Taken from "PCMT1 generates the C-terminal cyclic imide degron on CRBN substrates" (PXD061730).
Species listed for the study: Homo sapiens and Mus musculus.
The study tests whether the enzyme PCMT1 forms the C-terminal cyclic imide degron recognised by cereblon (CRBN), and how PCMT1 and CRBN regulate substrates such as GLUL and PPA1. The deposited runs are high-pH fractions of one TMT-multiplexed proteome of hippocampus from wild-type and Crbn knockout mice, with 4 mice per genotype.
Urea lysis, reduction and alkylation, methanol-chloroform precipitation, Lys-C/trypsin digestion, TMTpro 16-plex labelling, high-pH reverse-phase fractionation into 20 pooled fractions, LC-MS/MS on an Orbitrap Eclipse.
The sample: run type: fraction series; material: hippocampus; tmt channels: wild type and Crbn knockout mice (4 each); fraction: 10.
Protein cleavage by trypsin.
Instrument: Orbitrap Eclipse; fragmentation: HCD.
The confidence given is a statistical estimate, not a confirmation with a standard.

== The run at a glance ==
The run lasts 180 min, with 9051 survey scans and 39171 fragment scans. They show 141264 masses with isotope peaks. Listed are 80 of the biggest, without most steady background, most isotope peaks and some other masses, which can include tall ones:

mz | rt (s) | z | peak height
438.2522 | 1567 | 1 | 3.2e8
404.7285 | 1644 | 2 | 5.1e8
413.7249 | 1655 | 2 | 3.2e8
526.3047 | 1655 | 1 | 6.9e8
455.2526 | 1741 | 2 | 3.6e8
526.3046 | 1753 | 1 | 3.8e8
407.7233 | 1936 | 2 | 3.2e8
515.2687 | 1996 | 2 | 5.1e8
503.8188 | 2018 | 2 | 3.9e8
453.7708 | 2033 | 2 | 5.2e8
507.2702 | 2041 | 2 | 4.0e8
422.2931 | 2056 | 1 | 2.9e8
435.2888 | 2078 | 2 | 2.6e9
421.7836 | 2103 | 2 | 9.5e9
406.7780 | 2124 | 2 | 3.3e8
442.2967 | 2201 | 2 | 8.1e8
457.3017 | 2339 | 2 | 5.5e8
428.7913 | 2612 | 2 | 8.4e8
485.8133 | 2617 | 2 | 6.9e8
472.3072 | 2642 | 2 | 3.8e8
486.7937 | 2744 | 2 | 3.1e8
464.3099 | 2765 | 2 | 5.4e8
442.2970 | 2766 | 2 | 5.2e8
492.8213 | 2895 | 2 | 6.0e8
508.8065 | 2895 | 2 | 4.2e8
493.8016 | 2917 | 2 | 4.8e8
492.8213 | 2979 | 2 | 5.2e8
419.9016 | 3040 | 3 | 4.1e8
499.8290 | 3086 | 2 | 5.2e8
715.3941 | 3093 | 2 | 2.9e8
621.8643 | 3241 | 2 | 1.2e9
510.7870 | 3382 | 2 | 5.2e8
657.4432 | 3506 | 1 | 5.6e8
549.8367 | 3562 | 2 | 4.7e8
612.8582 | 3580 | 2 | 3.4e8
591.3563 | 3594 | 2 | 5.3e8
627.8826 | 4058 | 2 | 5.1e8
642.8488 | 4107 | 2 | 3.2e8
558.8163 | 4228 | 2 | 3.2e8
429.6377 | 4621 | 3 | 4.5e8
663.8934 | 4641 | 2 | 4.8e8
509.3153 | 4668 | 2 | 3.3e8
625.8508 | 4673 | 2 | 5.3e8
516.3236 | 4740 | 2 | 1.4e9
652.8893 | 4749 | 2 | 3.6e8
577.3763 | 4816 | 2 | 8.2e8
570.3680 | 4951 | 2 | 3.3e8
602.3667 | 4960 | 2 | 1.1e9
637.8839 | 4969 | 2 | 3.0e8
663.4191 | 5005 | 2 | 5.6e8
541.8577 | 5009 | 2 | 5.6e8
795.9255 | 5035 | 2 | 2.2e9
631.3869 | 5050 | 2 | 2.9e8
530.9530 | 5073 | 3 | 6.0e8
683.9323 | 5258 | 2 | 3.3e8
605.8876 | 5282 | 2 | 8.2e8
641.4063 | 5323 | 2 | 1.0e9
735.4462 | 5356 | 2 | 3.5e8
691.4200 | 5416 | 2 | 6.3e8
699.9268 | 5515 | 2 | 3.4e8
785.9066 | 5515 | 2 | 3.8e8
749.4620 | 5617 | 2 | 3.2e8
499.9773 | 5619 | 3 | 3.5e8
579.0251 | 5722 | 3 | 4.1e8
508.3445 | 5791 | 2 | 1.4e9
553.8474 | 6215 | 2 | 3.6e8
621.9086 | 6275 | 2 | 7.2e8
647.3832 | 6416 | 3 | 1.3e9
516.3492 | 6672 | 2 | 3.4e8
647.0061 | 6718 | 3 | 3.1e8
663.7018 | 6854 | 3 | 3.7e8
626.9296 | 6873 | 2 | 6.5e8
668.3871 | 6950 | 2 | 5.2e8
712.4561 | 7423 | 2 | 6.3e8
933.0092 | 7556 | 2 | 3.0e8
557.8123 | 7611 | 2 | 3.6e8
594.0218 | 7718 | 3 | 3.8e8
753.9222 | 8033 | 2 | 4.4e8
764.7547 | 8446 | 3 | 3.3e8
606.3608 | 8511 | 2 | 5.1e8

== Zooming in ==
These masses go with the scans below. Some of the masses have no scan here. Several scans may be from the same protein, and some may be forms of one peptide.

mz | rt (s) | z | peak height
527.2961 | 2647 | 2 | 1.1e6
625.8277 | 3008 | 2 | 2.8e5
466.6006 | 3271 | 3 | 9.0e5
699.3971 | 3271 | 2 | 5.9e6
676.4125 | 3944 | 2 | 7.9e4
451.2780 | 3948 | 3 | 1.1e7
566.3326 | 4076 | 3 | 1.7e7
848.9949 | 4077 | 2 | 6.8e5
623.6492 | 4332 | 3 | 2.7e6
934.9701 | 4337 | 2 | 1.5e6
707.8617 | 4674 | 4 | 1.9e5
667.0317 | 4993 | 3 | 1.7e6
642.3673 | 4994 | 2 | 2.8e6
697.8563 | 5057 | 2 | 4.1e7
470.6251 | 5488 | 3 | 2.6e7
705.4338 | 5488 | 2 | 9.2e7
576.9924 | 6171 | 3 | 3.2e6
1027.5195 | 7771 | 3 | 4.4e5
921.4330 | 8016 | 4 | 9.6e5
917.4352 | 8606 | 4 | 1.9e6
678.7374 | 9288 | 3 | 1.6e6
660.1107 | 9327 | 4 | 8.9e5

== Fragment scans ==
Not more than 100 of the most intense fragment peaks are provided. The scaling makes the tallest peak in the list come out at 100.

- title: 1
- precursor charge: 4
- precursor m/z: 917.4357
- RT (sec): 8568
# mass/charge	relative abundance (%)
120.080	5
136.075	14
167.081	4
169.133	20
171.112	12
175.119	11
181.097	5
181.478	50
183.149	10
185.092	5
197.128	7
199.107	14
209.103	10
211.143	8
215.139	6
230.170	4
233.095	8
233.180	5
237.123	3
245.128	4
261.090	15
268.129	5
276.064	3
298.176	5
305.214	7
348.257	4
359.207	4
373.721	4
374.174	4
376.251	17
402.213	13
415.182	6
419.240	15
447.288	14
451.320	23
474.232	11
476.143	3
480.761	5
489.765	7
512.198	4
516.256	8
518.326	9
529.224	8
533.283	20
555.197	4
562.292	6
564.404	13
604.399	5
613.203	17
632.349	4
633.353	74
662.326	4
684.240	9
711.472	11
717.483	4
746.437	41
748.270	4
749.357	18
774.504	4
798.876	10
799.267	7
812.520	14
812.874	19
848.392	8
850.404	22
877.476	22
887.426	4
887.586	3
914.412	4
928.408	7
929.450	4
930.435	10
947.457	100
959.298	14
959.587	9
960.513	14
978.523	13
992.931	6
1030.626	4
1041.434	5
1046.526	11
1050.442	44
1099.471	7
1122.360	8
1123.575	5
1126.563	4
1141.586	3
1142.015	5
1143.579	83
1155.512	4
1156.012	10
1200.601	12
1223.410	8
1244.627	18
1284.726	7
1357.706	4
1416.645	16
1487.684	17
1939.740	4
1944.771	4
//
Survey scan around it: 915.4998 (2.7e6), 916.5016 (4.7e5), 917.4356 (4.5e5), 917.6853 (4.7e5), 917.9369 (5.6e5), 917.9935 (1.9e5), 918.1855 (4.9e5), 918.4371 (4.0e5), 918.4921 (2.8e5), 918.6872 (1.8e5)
Suggested sequence: (+304.21)-AAADLMTYC(+57.02)DAHAC(+57.02)EDPLITPVPTSENPFR (prob. 99%)
Marked peaks:
mz,ion
175.119,y1+
419.240,y3+
533.283,y4+
662.326,y5+
749.357,y6+
850.404,y7+
947.457,y8+
474.232,y8++
1046.526,y9+
1143.579,y10+
1244.627,y11+
1357.706,y12+
376.251,b1+
447.288,b2+
518.326,b3+
633.353,b4+
746.437,b5+
877.476,b6+
978.523,b7+
1141.586,b8+
1416.645,b10+
1487.684,b11+
812.874,b12++
848.392,b13++
928.408,b14++
992.931,b15++
1050.442,b16++
1155.512,b18++
402.213,y3-NH3+
516.256,y4-NH3+
929.450,y8-H2O+
930.435,y8-NH3+
960.513,b7-H2O+
1123.575,b8-H2O+
1041.434,b16-H2O++
348.257,a1+
169.133,internal PV-CO
171.112,internal TP-CO
181.097,internal TP-H2O
183.149,internal PL-CO
197.128,internal PV
199.107,internal TP
209.103,internal AH
211.143,internal PL
215.139,internal IT
233.095,internal MT
245.128,internal PF
276.064,internal C(+57.02)D
298.176,internal TPV
415.182,internal PTSE
476.143,internal AC(+57.02)ED
529.224,internal PTSEN
120.080,imm(F)
136.075,imm(Y)
305.214,intact tag

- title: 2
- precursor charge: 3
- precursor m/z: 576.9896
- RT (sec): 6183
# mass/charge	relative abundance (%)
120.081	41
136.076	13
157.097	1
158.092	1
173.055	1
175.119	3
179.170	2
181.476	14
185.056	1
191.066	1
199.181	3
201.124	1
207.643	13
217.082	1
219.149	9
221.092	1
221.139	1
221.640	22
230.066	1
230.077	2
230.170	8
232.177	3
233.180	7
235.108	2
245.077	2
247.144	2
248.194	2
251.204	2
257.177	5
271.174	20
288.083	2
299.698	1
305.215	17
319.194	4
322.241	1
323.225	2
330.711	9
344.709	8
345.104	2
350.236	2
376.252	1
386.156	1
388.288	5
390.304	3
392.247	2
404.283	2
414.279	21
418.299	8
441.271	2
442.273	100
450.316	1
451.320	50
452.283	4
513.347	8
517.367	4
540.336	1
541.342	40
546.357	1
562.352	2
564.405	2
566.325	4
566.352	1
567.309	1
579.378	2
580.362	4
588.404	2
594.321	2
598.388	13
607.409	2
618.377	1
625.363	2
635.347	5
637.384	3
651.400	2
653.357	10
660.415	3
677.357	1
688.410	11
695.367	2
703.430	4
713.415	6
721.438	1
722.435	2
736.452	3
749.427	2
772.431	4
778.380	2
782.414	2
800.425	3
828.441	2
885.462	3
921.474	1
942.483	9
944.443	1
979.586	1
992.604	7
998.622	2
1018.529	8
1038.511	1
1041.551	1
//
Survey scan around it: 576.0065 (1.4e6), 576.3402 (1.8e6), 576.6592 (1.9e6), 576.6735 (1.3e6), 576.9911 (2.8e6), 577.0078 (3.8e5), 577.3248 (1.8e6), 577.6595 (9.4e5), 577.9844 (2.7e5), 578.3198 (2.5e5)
Suggested sequence: (+304.21)-HVFVGGDDFK(+304.21) (prob. 99%)
Marked peaks:
mz,ion
451.320,y1+
598.388,y2+
299.698,y2++
713.415,y3+
828.441,y4+
885.462,y5+
942.483,y6+
1041.551,y7+
442.273,b1+
221.640,b1++
541.342,b2+
271.174,b2++
688.410,b3+
344.709,b3++
635.347,y9-H2O++
414.279,a1+
513.347,a2+
660.415,a3+
157.097,internal VG
173.055,internal GD
219.149,internal VF-CO
230.077,internal GGD
247.144,internal VF
288.083,internal GDD
345.104,internal GGDD
120.081,imm(F)
305.215,intact tag

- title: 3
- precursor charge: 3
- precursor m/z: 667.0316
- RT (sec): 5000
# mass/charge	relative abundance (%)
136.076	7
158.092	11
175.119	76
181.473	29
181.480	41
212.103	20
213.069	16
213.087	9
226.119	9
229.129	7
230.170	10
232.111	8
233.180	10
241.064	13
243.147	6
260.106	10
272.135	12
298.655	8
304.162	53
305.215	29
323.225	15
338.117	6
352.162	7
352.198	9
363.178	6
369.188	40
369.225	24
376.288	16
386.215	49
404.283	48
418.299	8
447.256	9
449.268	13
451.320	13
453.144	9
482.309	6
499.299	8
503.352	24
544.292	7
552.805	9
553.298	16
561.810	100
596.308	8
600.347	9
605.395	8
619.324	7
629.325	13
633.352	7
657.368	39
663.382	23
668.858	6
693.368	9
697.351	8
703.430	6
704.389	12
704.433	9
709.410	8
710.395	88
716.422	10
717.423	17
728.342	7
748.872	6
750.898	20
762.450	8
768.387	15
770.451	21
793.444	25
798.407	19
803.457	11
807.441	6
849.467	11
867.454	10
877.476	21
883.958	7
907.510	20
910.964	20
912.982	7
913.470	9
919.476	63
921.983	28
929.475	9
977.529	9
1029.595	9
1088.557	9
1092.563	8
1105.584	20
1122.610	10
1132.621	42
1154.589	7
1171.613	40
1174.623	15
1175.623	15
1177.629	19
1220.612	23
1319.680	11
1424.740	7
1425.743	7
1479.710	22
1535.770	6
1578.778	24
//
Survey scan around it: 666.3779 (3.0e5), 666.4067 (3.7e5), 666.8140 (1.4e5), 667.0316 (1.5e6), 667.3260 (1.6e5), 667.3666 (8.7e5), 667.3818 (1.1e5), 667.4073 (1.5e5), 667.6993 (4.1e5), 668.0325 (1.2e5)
Suggested sequence: (+304.21)-VVC(+57.02)VDQQRPNIPNR (prob. 99%)
Marked peaks:
mz,ion
175.119,y1+
386.215,y3+
499.299,y4+
710.395,y6+
1122.610,y9+
561.810,y9++
619.324,y10++
668.858,y11++
748.872,y12++
798.407,y13++
404.283,b1+
503.352,b2+
663.382,b3+
762.450,b4+
877.476,b5+
750.898,b10++
807.441,b11++
912.982,b13++
158.092,y1-NH3+
272.135,y2-NH3+
369.188,y3-NH3+
693.368,y6-NH3+
849.467,y7-NH3+
977.529,y8-NH3+
1105.584,y9-NH3+
553.298,y9-NH3++
1220.612,y10-NH3+
1319.680,y11-NH3+
1479.710,y12-NH3+
1578.778,y13-NH3+
376.288,a1+
212.103,internal PN
232.111,internal VC(+57.02)-CO
260.106,internal VC(+57.02)
305.215,intact tag

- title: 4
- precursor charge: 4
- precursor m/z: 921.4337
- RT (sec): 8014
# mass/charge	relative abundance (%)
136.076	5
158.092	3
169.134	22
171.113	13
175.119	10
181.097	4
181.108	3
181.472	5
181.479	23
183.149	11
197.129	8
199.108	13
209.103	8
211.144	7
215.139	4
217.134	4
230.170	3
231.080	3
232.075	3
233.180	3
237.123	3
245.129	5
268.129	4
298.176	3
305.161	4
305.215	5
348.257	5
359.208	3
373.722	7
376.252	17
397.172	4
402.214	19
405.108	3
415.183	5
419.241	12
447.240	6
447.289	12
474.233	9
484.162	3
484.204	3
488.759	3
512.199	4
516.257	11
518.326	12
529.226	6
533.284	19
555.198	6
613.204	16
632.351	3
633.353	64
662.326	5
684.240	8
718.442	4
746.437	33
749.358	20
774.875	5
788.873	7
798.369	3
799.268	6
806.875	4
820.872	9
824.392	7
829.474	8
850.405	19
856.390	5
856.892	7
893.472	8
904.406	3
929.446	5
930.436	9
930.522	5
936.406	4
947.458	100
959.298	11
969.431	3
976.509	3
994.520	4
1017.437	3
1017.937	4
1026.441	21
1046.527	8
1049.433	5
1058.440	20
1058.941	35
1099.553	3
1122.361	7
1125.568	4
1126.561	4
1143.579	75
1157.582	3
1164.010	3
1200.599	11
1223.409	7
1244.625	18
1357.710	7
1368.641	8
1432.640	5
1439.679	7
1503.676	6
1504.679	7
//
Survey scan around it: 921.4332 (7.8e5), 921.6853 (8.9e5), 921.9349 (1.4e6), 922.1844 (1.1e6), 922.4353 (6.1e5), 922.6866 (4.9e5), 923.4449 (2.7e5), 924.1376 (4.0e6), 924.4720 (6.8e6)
Compared with scan 1, this peptide measures about 15.99 Da heavier. Recurring here: that scan's y6+, y7+, y8+, y8++, y9+, y10+, y11+ and y12+. Moved by the same mass: scan 1's b6+ to 893.472, b7+ to 994.520, b8+ to 1157.582, b10+ to 1432.640, b11+ to 1503.676.
Suggested sequence: (+304.21)-AAADLM(+15.99)TYC(+57.02)DAHAC(+57.02)EDPLITPVPTSENPFR (prob. 99%)
Marked peaks:
mz,ion
175.119,y1+
419.241,y3+
533.284,y4+
662.326,y5+
749.358,y6+
850.405,y7+
947.458,y8+
474.233,y8++
1046.527,y9+
1143.579,y10+
1244.625,y11+
1357.710,y12+
376.252,b1+
447.289,b2+
518.326,b3+
633.353,b4+
746.437,b5+
893.472,b6+
994.520,b7+
1157.582,b8+
1432.640,b10+
1503.676,b11+
820.872,b12++
856.390,b13++
936.406,b14++
1058.440,b16++
1368.641,b22++
158.092,y1-NH3+
305.161,y2-NH3+
402.214,y3-NH3+
516.257,y4-NH3+
929.446,y8-H2O+
930.436,y8-NH3+
1125.568,y10-H2O+
1126.561,y10-NH3+
829.474,b6-CH4SO+
930.522,b7-CH4SO+
976.509,b7-H2O+
1439.679,b11-CH4SO+
1049.433,b16-H2O++
348.257,a1+
718.442,a5+
169.134,internal PV-CO
171.113,internal TP-CO
181.097,internal TP-H2O
181.108,internal AH-CO
183.149,internal PL-CO
197.129,internal PV
199.108,internal TP
209.103,internal AH
211.144,internal PL
215.139,internal IT
217.134,internal PF-CO
232.075,internal AC(+57.02)
245.129,internal PF
298.176,internal TPV
405.108,internal C(+57.02)ED
415.183,internal PTSE
484.162,internal C(+57.02)DAH
529.226,internal PTSEN
136.076,imm(Y)
305.215,intact tag
856.892,b13++ 13C
1058.941,b16++ 13C
1504.679,b11+ 13C

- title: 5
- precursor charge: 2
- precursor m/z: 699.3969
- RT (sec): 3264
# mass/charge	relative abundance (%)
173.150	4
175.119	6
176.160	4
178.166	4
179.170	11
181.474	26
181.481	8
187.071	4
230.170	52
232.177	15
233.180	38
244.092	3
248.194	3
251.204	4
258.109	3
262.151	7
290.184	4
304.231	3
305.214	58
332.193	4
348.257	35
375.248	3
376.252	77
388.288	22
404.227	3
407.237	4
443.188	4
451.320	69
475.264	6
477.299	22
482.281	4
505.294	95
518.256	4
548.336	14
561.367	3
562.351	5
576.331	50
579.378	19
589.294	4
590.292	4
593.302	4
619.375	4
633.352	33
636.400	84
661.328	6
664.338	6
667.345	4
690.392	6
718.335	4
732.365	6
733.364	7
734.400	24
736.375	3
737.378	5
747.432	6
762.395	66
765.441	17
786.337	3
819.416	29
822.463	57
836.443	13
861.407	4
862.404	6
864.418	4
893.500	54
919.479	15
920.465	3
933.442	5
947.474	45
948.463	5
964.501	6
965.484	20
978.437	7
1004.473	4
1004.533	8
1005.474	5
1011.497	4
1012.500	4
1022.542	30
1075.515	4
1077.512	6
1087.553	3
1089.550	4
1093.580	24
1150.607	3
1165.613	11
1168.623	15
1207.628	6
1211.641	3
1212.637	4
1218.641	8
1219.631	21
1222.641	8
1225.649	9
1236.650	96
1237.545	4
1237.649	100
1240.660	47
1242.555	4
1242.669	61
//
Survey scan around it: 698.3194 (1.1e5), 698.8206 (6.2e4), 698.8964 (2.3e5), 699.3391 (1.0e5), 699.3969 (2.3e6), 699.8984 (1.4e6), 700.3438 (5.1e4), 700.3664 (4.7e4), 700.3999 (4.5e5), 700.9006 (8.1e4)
Suggested sequence: (+304.21)-AEAGEGQK(+304.21) (prob. 99%)
Marked peaks:
mz,ion
451.320,y1+
579.378,y2+
636.400,y3+
765.441,y4+
822.463,y5+
893.500,y6+
1022.542,y7+
376.252,b1+
505.294,b2+
576.331,b3+
633.352,b4+
762.395,b5+
819.416,b6+
947.474,b7+
561.367,y2-H2O+
562.351,y2-NH3+
619.375,y3-NH3+
747.432,y4-H2O+
1004.533,y7-H2O+
348.257,a1+
477.299,a2+
548.336,a3+
734.400,a5+
919.479,a7+
690.392,prec-H2O++
187.071,internal GE
244.092,internal GEG
258.109,internal EAG
305.214,intact tag

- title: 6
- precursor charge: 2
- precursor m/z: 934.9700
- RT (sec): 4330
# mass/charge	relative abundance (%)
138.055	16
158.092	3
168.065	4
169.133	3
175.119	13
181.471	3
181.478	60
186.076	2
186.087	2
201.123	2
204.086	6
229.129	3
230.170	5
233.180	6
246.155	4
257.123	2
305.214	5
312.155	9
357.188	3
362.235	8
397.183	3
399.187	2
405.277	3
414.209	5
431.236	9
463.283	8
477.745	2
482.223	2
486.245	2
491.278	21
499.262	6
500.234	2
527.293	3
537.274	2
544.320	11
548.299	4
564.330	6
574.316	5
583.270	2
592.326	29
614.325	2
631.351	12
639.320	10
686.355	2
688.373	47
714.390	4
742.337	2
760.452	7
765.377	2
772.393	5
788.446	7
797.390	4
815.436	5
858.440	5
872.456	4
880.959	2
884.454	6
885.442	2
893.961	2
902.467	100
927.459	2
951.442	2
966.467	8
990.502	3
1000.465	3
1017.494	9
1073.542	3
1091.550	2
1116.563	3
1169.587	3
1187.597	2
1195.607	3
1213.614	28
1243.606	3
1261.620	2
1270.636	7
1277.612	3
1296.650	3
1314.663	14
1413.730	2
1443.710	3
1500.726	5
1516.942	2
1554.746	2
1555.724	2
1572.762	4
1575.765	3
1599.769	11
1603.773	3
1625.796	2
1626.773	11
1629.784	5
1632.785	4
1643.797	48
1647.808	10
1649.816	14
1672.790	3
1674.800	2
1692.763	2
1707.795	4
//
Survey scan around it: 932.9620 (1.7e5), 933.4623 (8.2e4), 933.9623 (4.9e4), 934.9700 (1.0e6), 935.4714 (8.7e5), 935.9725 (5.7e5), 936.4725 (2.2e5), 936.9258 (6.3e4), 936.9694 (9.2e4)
Suggested sequence: (+304.21)-GETPVN(+0.98)STM(+15.99)SIGQAR (prob. 99%)
Marked peaks:
mz,ion
175.119,y1+
246.155,y2+
431.236,y4+
544.320,y5+
631.351,y6+
966.467,y9+
1277.612,y12+
362.235,b1+
491.278,b2+
592.326,b3+
788.446,b5+
990.502,b7+
1091.550,b8+
158.092,y1-NH3+
229.129,y2-NH3+
357.188,y3-NH3+
414.209,y4-NH3+
527.293,y5-NH3+
614.325,y6-NH3+
714.390,y7-CH4SO+
815.436,y8-CH4SO+
902.467,y9-CH4SO+
1017.494,y10-CH4SO+
1116.563,y11-CH4SO+
1213.614,y12-CH4SO+
1314.663,y13-CH4SO+
1443.710,y14-CH4SO+
574.316,b3-H2O+
1073.542,b8-H2O+
1261.620,b10-CH4SO+
463.283,a2+
564.330,a3+
760.452,a5+
257.123,internal GQA
312.155,internal PVN(+0.98)
399.187,internal PVN(+0.98)S
500.234,internal PVN(+0.98)ST
305.214,intact tag

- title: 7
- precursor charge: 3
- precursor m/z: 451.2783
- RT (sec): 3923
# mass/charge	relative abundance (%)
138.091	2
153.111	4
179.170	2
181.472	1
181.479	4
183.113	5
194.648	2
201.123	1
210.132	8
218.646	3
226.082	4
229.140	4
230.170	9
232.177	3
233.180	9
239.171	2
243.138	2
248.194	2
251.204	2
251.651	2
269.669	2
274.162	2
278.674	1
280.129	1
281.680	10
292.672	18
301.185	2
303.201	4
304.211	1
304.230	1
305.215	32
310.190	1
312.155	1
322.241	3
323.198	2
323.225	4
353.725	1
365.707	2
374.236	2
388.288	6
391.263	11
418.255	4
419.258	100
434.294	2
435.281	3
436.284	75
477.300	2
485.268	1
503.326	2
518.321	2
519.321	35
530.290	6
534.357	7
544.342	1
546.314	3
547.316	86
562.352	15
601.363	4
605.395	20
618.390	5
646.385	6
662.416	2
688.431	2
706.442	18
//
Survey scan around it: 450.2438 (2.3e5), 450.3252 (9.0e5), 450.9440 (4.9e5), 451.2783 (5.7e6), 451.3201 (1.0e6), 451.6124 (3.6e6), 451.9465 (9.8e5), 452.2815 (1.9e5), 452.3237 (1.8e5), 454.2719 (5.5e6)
Suggested sequence: (+304.21)-NQVTAT(-18.01)K(+304.21) (prob. 90%)
Marked peaks:
mz,ion
534.357,y2+
605.395,y3+
303.201,y3++
706.442,y4+
353.725,y4++
419.258,b1+
547.316,b2+
646.385,b3+
434.294,y1-NH3+
688.431,y4-H2O+
530.290,b2-NH3+
391.263,a1+
519.321,a2+
618.390,a3+
183.113,internal VT-H2O
201.123,internal VT
305.215,intact tag

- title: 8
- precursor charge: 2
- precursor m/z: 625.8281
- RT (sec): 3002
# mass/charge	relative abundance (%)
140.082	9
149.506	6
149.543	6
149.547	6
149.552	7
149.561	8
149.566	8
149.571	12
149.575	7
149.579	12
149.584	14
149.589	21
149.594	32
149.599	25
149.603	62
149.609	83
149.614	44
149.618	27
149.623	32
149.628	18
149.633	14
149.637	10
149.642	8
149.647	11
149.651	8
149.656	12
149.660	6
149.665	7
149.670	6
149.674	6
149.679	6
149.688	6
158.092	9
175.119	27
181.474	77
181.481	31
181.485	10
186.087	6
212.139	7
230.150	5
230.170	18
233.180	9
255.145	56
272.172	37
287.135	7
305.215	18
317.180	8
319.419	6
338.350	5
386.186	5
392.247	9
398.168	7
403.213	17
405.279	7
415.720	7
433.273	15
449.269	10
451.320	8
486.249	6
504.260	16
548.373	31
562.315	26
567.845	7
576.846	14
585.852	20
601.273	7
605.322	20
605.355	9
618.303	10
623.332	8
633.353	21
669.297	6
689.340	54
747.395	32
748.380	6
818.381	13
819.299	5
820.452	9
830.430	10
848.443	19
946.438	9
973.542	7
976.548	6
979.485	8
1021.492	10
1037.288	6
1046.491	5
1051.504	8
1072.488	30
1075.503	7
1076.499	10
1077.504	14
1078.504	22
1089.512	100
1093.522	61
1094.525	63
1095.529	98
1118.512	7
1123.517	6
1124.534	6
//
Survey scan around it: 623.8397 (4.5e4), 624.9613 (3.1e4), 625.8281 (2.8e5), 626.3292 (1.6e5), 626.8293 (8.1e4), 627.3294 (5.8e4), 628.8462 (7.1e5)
Suggested sequence: (+304.21)-QEANTMPR (prob. 99%)
Marked peaks:
mz,ion
175.119,y1+
272.172,y2+
403.213,y3+
504.260,y4+
618.303,y5+
689.340,y6+
818.381,y7+
433.273,b1+
562.315,b2+
633.353,b3+
747.395,b4+
848.443,b5+
979.485,b6+
158.092,y1-NH3+
255.145,y2-NH3+
386.186,y3-NH3+
486.249,y4-H2O+
601.273,y5-NH3+
830.430,b5-H2O+
405.279,a1+
605.355,a3+
820.452,a5+
287.135,internal ANT
305.215,intact tag

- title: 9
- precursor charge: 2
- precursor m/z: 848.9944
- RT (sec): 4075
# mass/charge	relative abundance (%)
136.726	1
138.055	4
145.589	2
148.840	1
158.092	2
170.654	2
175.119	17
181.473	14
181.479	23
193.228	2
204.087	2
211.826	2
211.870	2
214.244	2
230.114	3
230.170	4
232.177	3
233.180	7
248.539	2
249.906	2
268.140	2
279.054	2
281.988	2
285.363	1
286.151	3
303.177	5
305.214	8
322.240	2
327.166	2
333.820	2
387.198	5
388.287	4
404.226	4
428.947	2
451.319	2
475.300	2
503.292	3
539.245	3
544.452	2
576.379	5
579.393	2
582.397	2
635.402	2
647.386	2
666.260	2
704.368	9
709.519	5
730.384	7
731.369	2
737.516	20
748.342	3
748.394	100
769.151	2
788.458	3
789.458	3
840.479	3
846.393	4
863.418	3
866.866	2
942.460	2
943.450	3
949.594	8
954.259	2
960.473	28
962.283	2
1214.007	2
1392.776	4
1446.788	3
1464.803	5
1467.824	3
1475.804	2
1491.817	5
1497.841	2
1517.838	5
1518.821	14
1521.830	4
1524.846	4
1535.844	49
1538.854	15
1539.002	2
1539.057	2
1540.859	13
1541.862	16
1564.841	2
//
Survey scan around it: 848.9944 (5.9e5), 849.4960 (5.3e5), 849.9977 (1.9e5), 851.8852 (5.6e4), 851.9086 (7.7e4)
Suggested sequence: (+304.21)-K(+304.21)PDGSTVTQR (prob. 99%)
Marked peaks:
mz,ion
175.119,y1+
303.177,y2+
404.226,y3+
503.292,y4+
748.394,y7+
863.418,y8+
960.473,y9+
737.516,b1+
949.594,b3+
647.386,b7++
158.092,y1-NH3+
286.151,y2-NH3+
387.198,y3-NH3+
730.384,y7-H2O+
731.369,y7-NH3+
846.393,y8-NH3+
942.460,y9-H2O+
943.450,y9-NH3+
709.519,a1+
840.479,prec-NH3++
230.114,internal TQ
305.214,intact tag

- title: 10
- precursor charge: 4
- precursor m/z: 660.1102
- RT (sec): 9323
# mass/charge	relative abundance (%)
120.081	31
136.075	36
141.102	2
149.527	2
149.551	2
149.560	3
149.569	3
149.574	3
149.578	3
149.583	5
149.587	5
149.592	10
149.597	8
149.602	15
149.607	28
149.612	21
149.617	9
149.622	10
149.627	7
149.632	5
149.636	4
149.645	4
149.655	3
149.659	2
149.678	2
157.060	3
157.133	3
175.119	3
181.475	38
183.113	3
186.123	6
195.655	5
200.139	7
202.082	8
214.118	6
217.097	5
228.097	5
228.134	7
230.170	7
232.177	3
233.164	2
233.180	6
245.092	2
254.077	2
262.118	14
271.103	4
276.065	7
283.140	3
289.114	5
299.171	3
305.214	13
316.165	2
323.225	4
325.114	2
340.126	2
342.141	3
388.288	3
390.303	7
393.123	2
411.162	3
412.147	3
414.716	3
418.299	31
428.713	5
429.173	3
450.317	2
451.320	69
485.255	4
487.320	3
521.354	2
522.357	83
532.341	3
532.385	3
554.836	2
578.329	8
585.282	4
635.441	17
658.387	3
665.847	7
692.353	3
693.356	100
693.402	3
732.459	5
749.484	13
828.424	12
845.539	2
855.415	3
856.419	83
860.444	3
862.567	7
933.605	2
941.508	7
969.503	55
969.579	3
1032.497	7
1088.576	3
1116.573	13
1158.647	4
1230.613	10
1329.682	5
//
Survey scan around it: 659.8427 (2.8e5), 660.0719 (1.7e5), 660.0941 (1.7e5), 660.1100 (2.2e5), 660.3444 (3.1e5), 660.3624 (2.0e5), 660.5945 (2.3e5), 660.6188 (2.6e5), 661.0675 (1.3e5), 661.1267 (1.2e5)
Suggested sequence: (+304.21)-IC(+57.02)DYLFNVSNSSALNLAK(+304.21) (prob. 99%)
Marked peaks:
mz,ion
451.320,y1+
522.357,y2+
635.441,y3+
749.484,y4+
862.567,y5+
933.605,y6+
418.299,b1+
578.329,b2+
693.356,b3+
856.419,b4+
969.503,b5+
1116.573,b6+
1230.613,b7+
1329.682,b8+
732.459,y4-NH3+
845.539,y5-NH3+
390.303,a1+
828.424,a4+
941.508,a5+
1088.576,a6+
186.123,internal NV-CO
200.139,internal LN-CO
202.082,internal SN
214.118,internal NV
228.134,internal LN
262.118,internal FN
271.103,internal SNS-H2O
276.065,internal C(+57.02)D
289.114,internal SNS
299.171,internal ALN
120.081,imm(F)
136.075,imm(Y)
305.214,intact tag

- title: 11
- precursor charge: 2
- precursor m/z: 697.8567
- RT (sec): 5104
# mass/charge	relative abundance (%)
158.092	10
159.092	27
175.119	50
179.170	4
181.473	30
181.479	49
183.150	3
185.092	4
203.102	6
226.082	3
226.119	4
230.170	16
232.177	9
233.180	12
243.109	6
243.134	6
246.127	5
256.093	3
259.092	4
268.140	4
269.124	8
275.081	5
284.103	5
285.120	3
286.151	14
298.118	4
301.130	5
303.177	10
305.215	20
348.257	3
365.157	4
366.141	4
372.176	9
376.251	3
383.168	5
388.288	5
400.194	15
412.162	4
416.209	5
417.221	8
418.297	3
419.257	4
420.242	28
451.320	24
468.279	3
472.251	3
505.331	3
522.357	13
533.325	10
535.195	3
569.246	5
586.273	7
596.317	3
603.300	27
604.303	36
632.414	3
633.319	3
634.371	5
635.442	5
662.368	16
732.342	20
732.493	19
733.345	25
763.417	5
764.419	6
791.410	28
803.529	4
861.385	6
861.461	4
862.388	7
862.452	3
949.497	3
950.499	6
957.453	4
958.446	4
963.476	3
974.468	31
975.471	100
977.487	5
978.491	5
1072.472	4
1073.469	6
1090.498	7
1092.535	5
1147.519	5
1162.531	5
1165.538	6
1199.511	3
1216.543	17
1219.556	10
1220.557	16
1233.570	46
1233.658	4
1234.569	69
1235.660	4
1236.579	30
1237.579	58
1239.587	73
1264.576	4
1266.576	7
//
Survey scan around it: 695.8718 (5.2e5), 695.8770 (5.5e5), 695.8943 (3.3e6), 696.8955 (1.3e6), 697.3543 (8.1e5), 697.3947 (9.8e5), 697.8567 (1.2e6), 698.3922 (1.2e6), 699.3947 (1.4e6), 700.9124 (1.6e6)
Suggested sequence: none found
Several fragments fit a peptide of similar m/z: (+304.21)-DLEEWNQR, 2+, precursor 697.35. Ions: y1+ 175.119, y2+ 303.177, y3+ 417.221, b2+ 533.325, y4+ 603.300, b3+ 662.368, y5+ 732.342, b4+ 791.410, y6+ 861.385, y7+ 974.468, b5+ 977.487

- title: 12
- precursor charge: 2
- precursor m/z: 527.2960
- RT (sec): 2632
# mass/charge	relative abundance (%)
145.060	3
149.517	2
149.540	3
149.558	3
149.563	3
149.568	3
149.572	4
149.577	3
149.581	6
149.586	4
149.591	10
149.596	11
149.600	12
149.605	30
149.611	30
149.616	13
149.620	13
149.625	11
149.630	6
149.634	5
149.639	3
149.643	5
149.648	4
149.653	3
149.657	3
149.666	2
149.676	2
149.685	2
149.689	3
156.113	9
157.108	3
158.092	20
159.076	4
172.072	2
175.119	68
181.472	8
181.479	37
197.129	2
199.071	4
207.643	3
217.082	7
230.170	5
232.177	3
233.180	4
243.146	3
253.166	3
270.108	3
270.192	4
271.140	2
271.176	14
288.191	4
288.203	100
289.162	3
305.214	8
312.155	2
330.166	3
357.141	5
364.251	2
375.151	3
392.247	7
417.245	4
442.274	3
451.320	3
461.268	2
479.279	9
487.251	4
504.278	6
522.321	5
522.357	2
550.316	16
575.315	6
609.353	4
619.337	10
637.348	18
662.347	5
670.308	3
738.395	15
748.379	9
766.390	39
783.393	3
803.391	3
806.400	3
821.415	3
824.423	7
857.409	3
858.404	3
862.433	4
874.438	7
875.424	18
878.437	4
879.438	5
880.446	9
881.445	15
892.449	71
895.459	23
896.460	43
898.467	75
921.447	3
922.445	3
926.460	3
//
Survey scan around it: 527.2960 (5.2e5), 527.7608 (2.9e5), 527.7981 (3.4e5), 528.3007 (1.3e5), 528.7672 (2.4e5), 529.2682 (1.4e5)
Suggested sequence: (+304.21)-SSASELR (prob. 99%)
Marked peaks:
mz,ion
175.119,y1+
288.203,y2+
417.245,y3+
504.278,y4+
575.315,y5+
662.347,y6+
392.247,b1+
479.279,b2+
550.316,b3+
637.348,b4+
766.390,b5+
157.108,y1-H2O+
158.092,y1-NH3+
270.192,y2-H2O+
271.176,y2-NH3+
487.251,y4-NH3+
461.268,b2-H2O+
619.337,b4-H2O+
748.379,b5-H2O+
364.251,a1+
522.321,a3+
609.353,a4+
738.395,a5+
312.155,internal SEL-H2O
330.166,internal SEL
375.151,internal SASE
305.214,intact tag

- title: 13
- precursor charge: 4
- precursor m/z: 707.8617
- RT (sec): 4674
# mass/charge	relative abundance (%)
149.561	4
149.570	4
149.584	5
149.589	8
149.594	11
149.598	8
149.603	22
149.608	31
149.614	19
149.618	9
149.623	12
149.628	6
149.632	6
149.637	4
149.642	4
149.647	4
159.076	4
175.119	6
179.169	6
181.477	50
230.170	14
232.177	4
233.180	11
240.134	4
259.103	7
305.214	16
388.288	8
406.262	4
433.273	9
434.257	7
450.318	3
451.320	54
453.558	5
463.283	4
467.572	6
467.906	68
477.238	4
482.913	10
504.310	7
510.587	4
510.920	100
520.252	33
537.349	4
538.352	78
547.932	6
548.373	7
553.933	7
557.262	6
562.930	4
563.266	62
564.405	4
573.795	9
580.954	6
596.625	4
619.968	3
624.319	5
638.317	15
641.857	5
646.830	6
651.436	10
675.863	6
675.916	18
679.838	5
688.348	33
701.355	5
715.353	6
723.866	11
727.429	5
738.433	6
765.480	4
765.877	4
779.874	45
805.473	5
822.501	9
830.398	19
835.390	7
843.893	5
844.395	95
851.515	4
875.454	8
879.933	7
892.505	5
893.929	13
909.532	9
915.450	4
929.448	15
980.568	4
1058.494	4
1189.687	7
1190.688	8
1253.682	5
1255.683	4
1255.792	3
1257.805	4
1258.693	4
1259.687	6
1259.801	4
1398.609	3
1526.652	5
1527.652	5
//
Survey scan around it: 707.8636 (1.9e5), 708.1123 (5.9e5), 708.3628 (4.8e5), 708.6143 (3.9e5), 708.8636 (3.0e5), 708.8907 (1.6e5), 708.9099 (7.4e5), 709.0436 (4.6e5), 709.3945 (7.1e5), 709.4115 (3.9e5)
Suggested sequence: (+304.21)-QAQQDRDEMADEVANGNLSK(+304.21) isolated at M+1 (prob. 98%)
Marked peaks:
mz,ion
451.320,y1+
538.352,y2+
651.436,y3+
765.480,y4+
822.501,y5+
675.863,y10++
433.273,b1+
504.310,b2+
875.454,b5+
573.795,b7++
638.317,b8++
805.473,y5-NH3+
305.214,intact tag

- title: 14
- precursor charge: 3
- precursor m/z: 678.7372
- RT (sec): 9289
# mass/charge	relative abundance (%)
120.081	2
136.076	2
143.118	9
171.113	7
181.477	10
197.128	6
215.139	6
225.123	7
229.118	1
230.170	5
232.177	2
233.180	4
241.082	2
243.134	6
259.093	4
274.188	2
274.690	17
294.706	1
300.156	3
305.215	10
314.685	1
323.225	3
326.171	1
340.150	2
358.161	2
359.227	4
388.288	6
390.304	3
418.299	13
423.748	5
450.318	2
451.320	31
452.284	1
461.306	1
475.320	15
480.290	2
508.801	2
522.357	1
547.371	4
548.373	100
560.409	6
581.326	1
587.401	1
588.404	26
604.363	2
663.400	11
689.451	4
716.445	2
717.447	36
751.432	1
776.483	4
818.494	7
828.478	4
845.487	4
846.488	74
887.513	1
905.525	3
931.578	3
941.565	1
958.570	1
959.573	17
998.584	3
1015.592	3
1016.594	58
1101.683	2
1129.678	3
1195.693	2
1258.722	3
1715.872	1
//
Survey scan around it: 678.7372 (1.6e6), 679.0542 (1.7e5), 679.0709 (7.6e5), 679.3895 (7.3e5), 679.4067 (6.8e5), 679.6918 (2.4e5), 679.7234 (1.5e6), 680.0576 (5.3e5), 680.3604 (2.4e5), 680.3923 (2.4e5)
Suggested sequence: (+304.21)-LGLEELGIELDPK(+304.21) (prob. 99%)
Marked peaks:
mz,ion
451.320,y1+
548.373,y2+
274.690,y2++
663.400,y3+
776.483,y4+
905.525,y5+
418.299,b1+
475.320,b2+
588.404,b3+
717.447,b4+
846.488,b5+
959.573,b6+
1016.594,b7+
1129.678,b8+
1258.722,b9+
887.513,y5-H2O+
828.478,b5-H2O+
941.565,b6-H2O+
998.584,b7-H2O+
390.304,a1+
560.409,a3+
689.451,a4+
818.494,a5+
931.578,a6+
1101.683,a8+
143.118,internal GL-CO
171.113,internal GL
215.139,internal LE-CO
225.123,internal LE-H2O
229.118,internal LD
241.082,internal EE-H2O
243.134,internal LE
259.093,internal EE
300.156,internal GLE
326.171,internal LDP
340.150,internal ELD-H2O
358.161,internal ELD
305.215,intact tag

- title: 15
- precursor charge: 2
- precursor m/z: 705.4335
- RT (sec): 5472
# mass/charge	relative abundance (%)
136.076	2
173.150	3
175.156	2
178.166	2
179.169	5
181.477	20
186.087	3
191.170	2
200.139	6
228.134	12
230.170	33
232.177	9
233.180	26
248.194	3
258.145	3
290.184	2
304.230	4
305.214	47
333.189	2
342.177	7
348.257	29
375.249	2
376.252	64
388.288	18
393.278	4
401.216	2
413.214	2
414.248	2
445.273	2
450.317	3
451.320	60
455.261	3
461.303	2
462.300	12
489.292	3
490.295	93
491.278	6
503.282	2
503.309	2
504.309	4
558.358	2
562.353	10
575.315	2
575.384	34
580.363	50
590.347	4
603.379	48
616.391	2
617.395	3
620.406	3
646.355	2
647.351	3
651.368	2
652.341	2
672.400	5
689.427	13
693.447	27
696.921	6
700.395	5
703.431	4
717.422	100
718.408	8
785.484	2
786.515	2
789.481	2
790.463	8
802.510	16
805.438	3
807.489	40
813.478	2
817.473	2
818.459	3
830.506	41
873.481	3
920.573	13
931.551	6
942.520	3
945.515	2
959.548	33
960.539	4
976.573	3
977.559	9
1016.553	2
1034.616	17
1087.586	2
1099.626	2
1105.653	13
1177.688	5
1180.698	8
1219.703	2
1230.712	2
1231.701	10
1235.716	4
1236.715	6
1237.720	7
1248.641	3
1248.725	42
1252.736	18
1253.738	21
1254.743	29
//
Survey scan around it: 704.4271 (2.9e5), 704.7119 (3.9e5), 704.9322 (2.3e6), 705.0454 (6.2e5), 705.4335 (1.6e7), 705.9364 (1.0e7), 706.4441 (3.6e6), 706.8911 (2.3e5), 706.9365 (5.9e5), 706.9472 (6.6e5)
Suggested sequence: (+304.21)-ANINIEK(+304.21) (prob. 99%)
Marked peaks:
mz,ion
451.320,y1+
580.363,y2+
693.447,y3+
807.489,y4+
920.573,y5+
1034.616,y6+
376.252,b1+
490.295,b2+
603.379,b3+
717.422,b4+
830.506,b5+
959.548,b6+
562.353,y2-H2O+
789.481,y4-H2O+
790.463,y4-NH3+
700.395,b4-NH3+
813.478,b5-NH3+
942.520,b6-NH3+
348.257,a1+
462.300,a2+
575.384,a3+
689.427,a4+
802.510,a5+
931.551,a6+
696.921,prec-NH3++
200.139,internal NI-CO
228.134,internal NI
342.177,internal NIN
455.261,internal NINI
305.214,intact tag

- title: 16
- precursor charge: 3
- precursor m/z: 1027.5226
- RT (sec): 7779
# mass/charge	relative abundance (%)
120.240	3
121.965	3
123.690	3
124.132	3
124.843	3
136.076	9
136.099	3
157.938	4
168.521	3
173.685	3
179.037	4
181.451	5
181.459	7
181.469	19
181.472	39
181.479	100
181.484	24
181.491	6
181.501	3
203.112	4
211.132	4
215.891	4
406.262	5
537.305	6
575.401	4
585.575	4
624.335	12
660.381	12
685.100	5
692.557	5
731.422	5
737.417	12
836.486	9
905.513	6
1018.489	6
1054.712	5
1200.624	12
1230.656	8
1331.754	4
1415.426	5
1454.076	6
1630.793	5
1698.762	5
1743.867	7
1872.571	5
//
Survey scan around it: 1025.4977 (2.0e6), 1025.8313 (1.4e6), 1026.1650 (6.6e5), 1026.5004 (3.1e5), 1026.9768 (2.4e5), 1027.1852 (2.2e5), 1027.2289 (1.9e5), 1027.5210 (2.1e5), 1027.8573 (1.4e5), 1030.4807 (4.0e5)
Suggested sequence: (+304.21)-TMSIVSYNHLGNNDGQNLSAPLQFR (prob. 99%)
Marked peaks:
mz,ion
660.381,y5+
731.422,y6+
1230.656,y11+
1630.793,y15+
1743.867,y16+
406.262,b1+
537.305,b2+
624.335,b3+
737.417,b4+
836.486,b5+
1200.624,b8+
1018.489,b16++
905.513,b6-H2O+
136.076,imm(Y)

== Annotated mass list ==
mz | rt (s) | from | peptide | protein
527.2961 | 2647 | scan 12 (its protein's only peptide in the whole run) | (+304.21)-SSASELR | Fam171a2 (rests on one peptide)
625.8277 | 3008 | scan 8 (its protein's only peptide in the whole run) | (+304.21)-QEANTMPR | Gprasp1 (rests on one peptide)
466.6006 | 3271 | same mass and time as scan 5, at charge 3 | (+304.21)-AEAGEGQK(+304.21) | Pdxk
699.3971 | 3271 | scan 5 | (+304.21)-AEAGEGQK(+304.21) | Pdxk
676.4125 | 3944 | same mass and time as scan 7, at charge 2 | (+304.21)-NQVTAT(-18.01)K(+304.21) | Dld
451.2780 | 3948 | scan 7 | (+304.21)-NQVTAT(-18.01)K(+304.21) | Dld
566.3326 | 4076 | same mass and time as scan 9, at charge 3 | (+304.21)-K(+304.21)PDGSTVTQR | Pdxk
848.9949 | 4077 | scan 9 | (+304.21)-K(+304.21)PDGSTVTQR | Pdxk
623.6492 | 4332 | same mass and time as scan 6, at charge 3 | (+304.21)-GETPVN(+0.98)STM(+15.99)SIGQAR | Gng3
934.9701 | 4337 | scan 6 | (+304.21)-GETPVN(+0.98)STM(+15.99)SIGQAR | Gng3
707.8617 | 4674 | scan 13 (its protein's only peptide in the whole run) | (+304.21)-QAQQDRDEMADEVANGNLSK(+304.21) isolated at M+1 | MYH14 (rests on one peptide)
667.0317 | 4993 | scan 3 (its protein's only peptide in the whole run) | (+304.21)-VVC(+57.02)VDQQRPNIPNR | Acvr1 (rests on one peptide)
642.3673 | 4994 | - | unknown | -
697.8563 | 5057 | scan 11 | unknown | -
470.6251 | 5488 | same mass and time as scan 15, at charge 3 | (+304.21)-ANINIEK(+304.21) | Rab10
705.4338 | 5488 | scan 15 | (+304.21)-ANINIEK(+304.21) | Rab10
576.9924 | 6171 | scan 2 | (+304.21)-HVFVGGDDFK(+304.21) | Isyna1
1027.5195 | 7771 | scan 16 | (+304.21)-TMSIVSYNHLGNNDGQNLSAPLQFR | Isyna1
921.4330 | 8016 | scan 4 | (+304.21)-AAADLM(+15.99)TYC(+57.02)DAHAC(+57.02)EDPLITPVPTSENPFR | Gng3
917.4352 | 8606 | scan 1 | (+304.21)-AAADLMTYC(+57.02)DAHAC(+57.02)EDPLITPVPTSENPFR | Gng3
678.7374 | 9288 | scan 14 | (+304.21)-LGLEELGIELDPK(+304.21) | Dld
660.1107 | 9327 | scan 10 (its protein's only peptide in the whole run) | (+304.21)-IC(+57.02)DYLFNVSNSSALNLAK(+304.21) | Adar (rests on one peptide)

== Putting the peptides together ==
- Scans 1, 4 and 6: 2 peptides of Guanine nucleotide-binding protein G(I)/G(S)/G(O) subunit gamma-3 (Gng3, P63216). These scans cover residues 3-17 and 37-66 of its 75 residues.
- Scans 2 and 16: 2 peptides of Inositol-3-phosphate synthase 1 (Isyna1, Q9JHU9). These scans cover residues 296-305 and 326-350 of its 557 residues.
- Scans 5 and 9: 2 peptides of Pyridoxal kinase (Pdxk, Q8K183). These scans cover residues 209-218 and 276-283 of its 312 residues.
- Scans 7 and 14: 2 peptides of Dihydrolipoyl dehydrogenase, mitochondrial (Dld, O08749). These scans cover residues 160-166 and 322-334 of its 509 residues.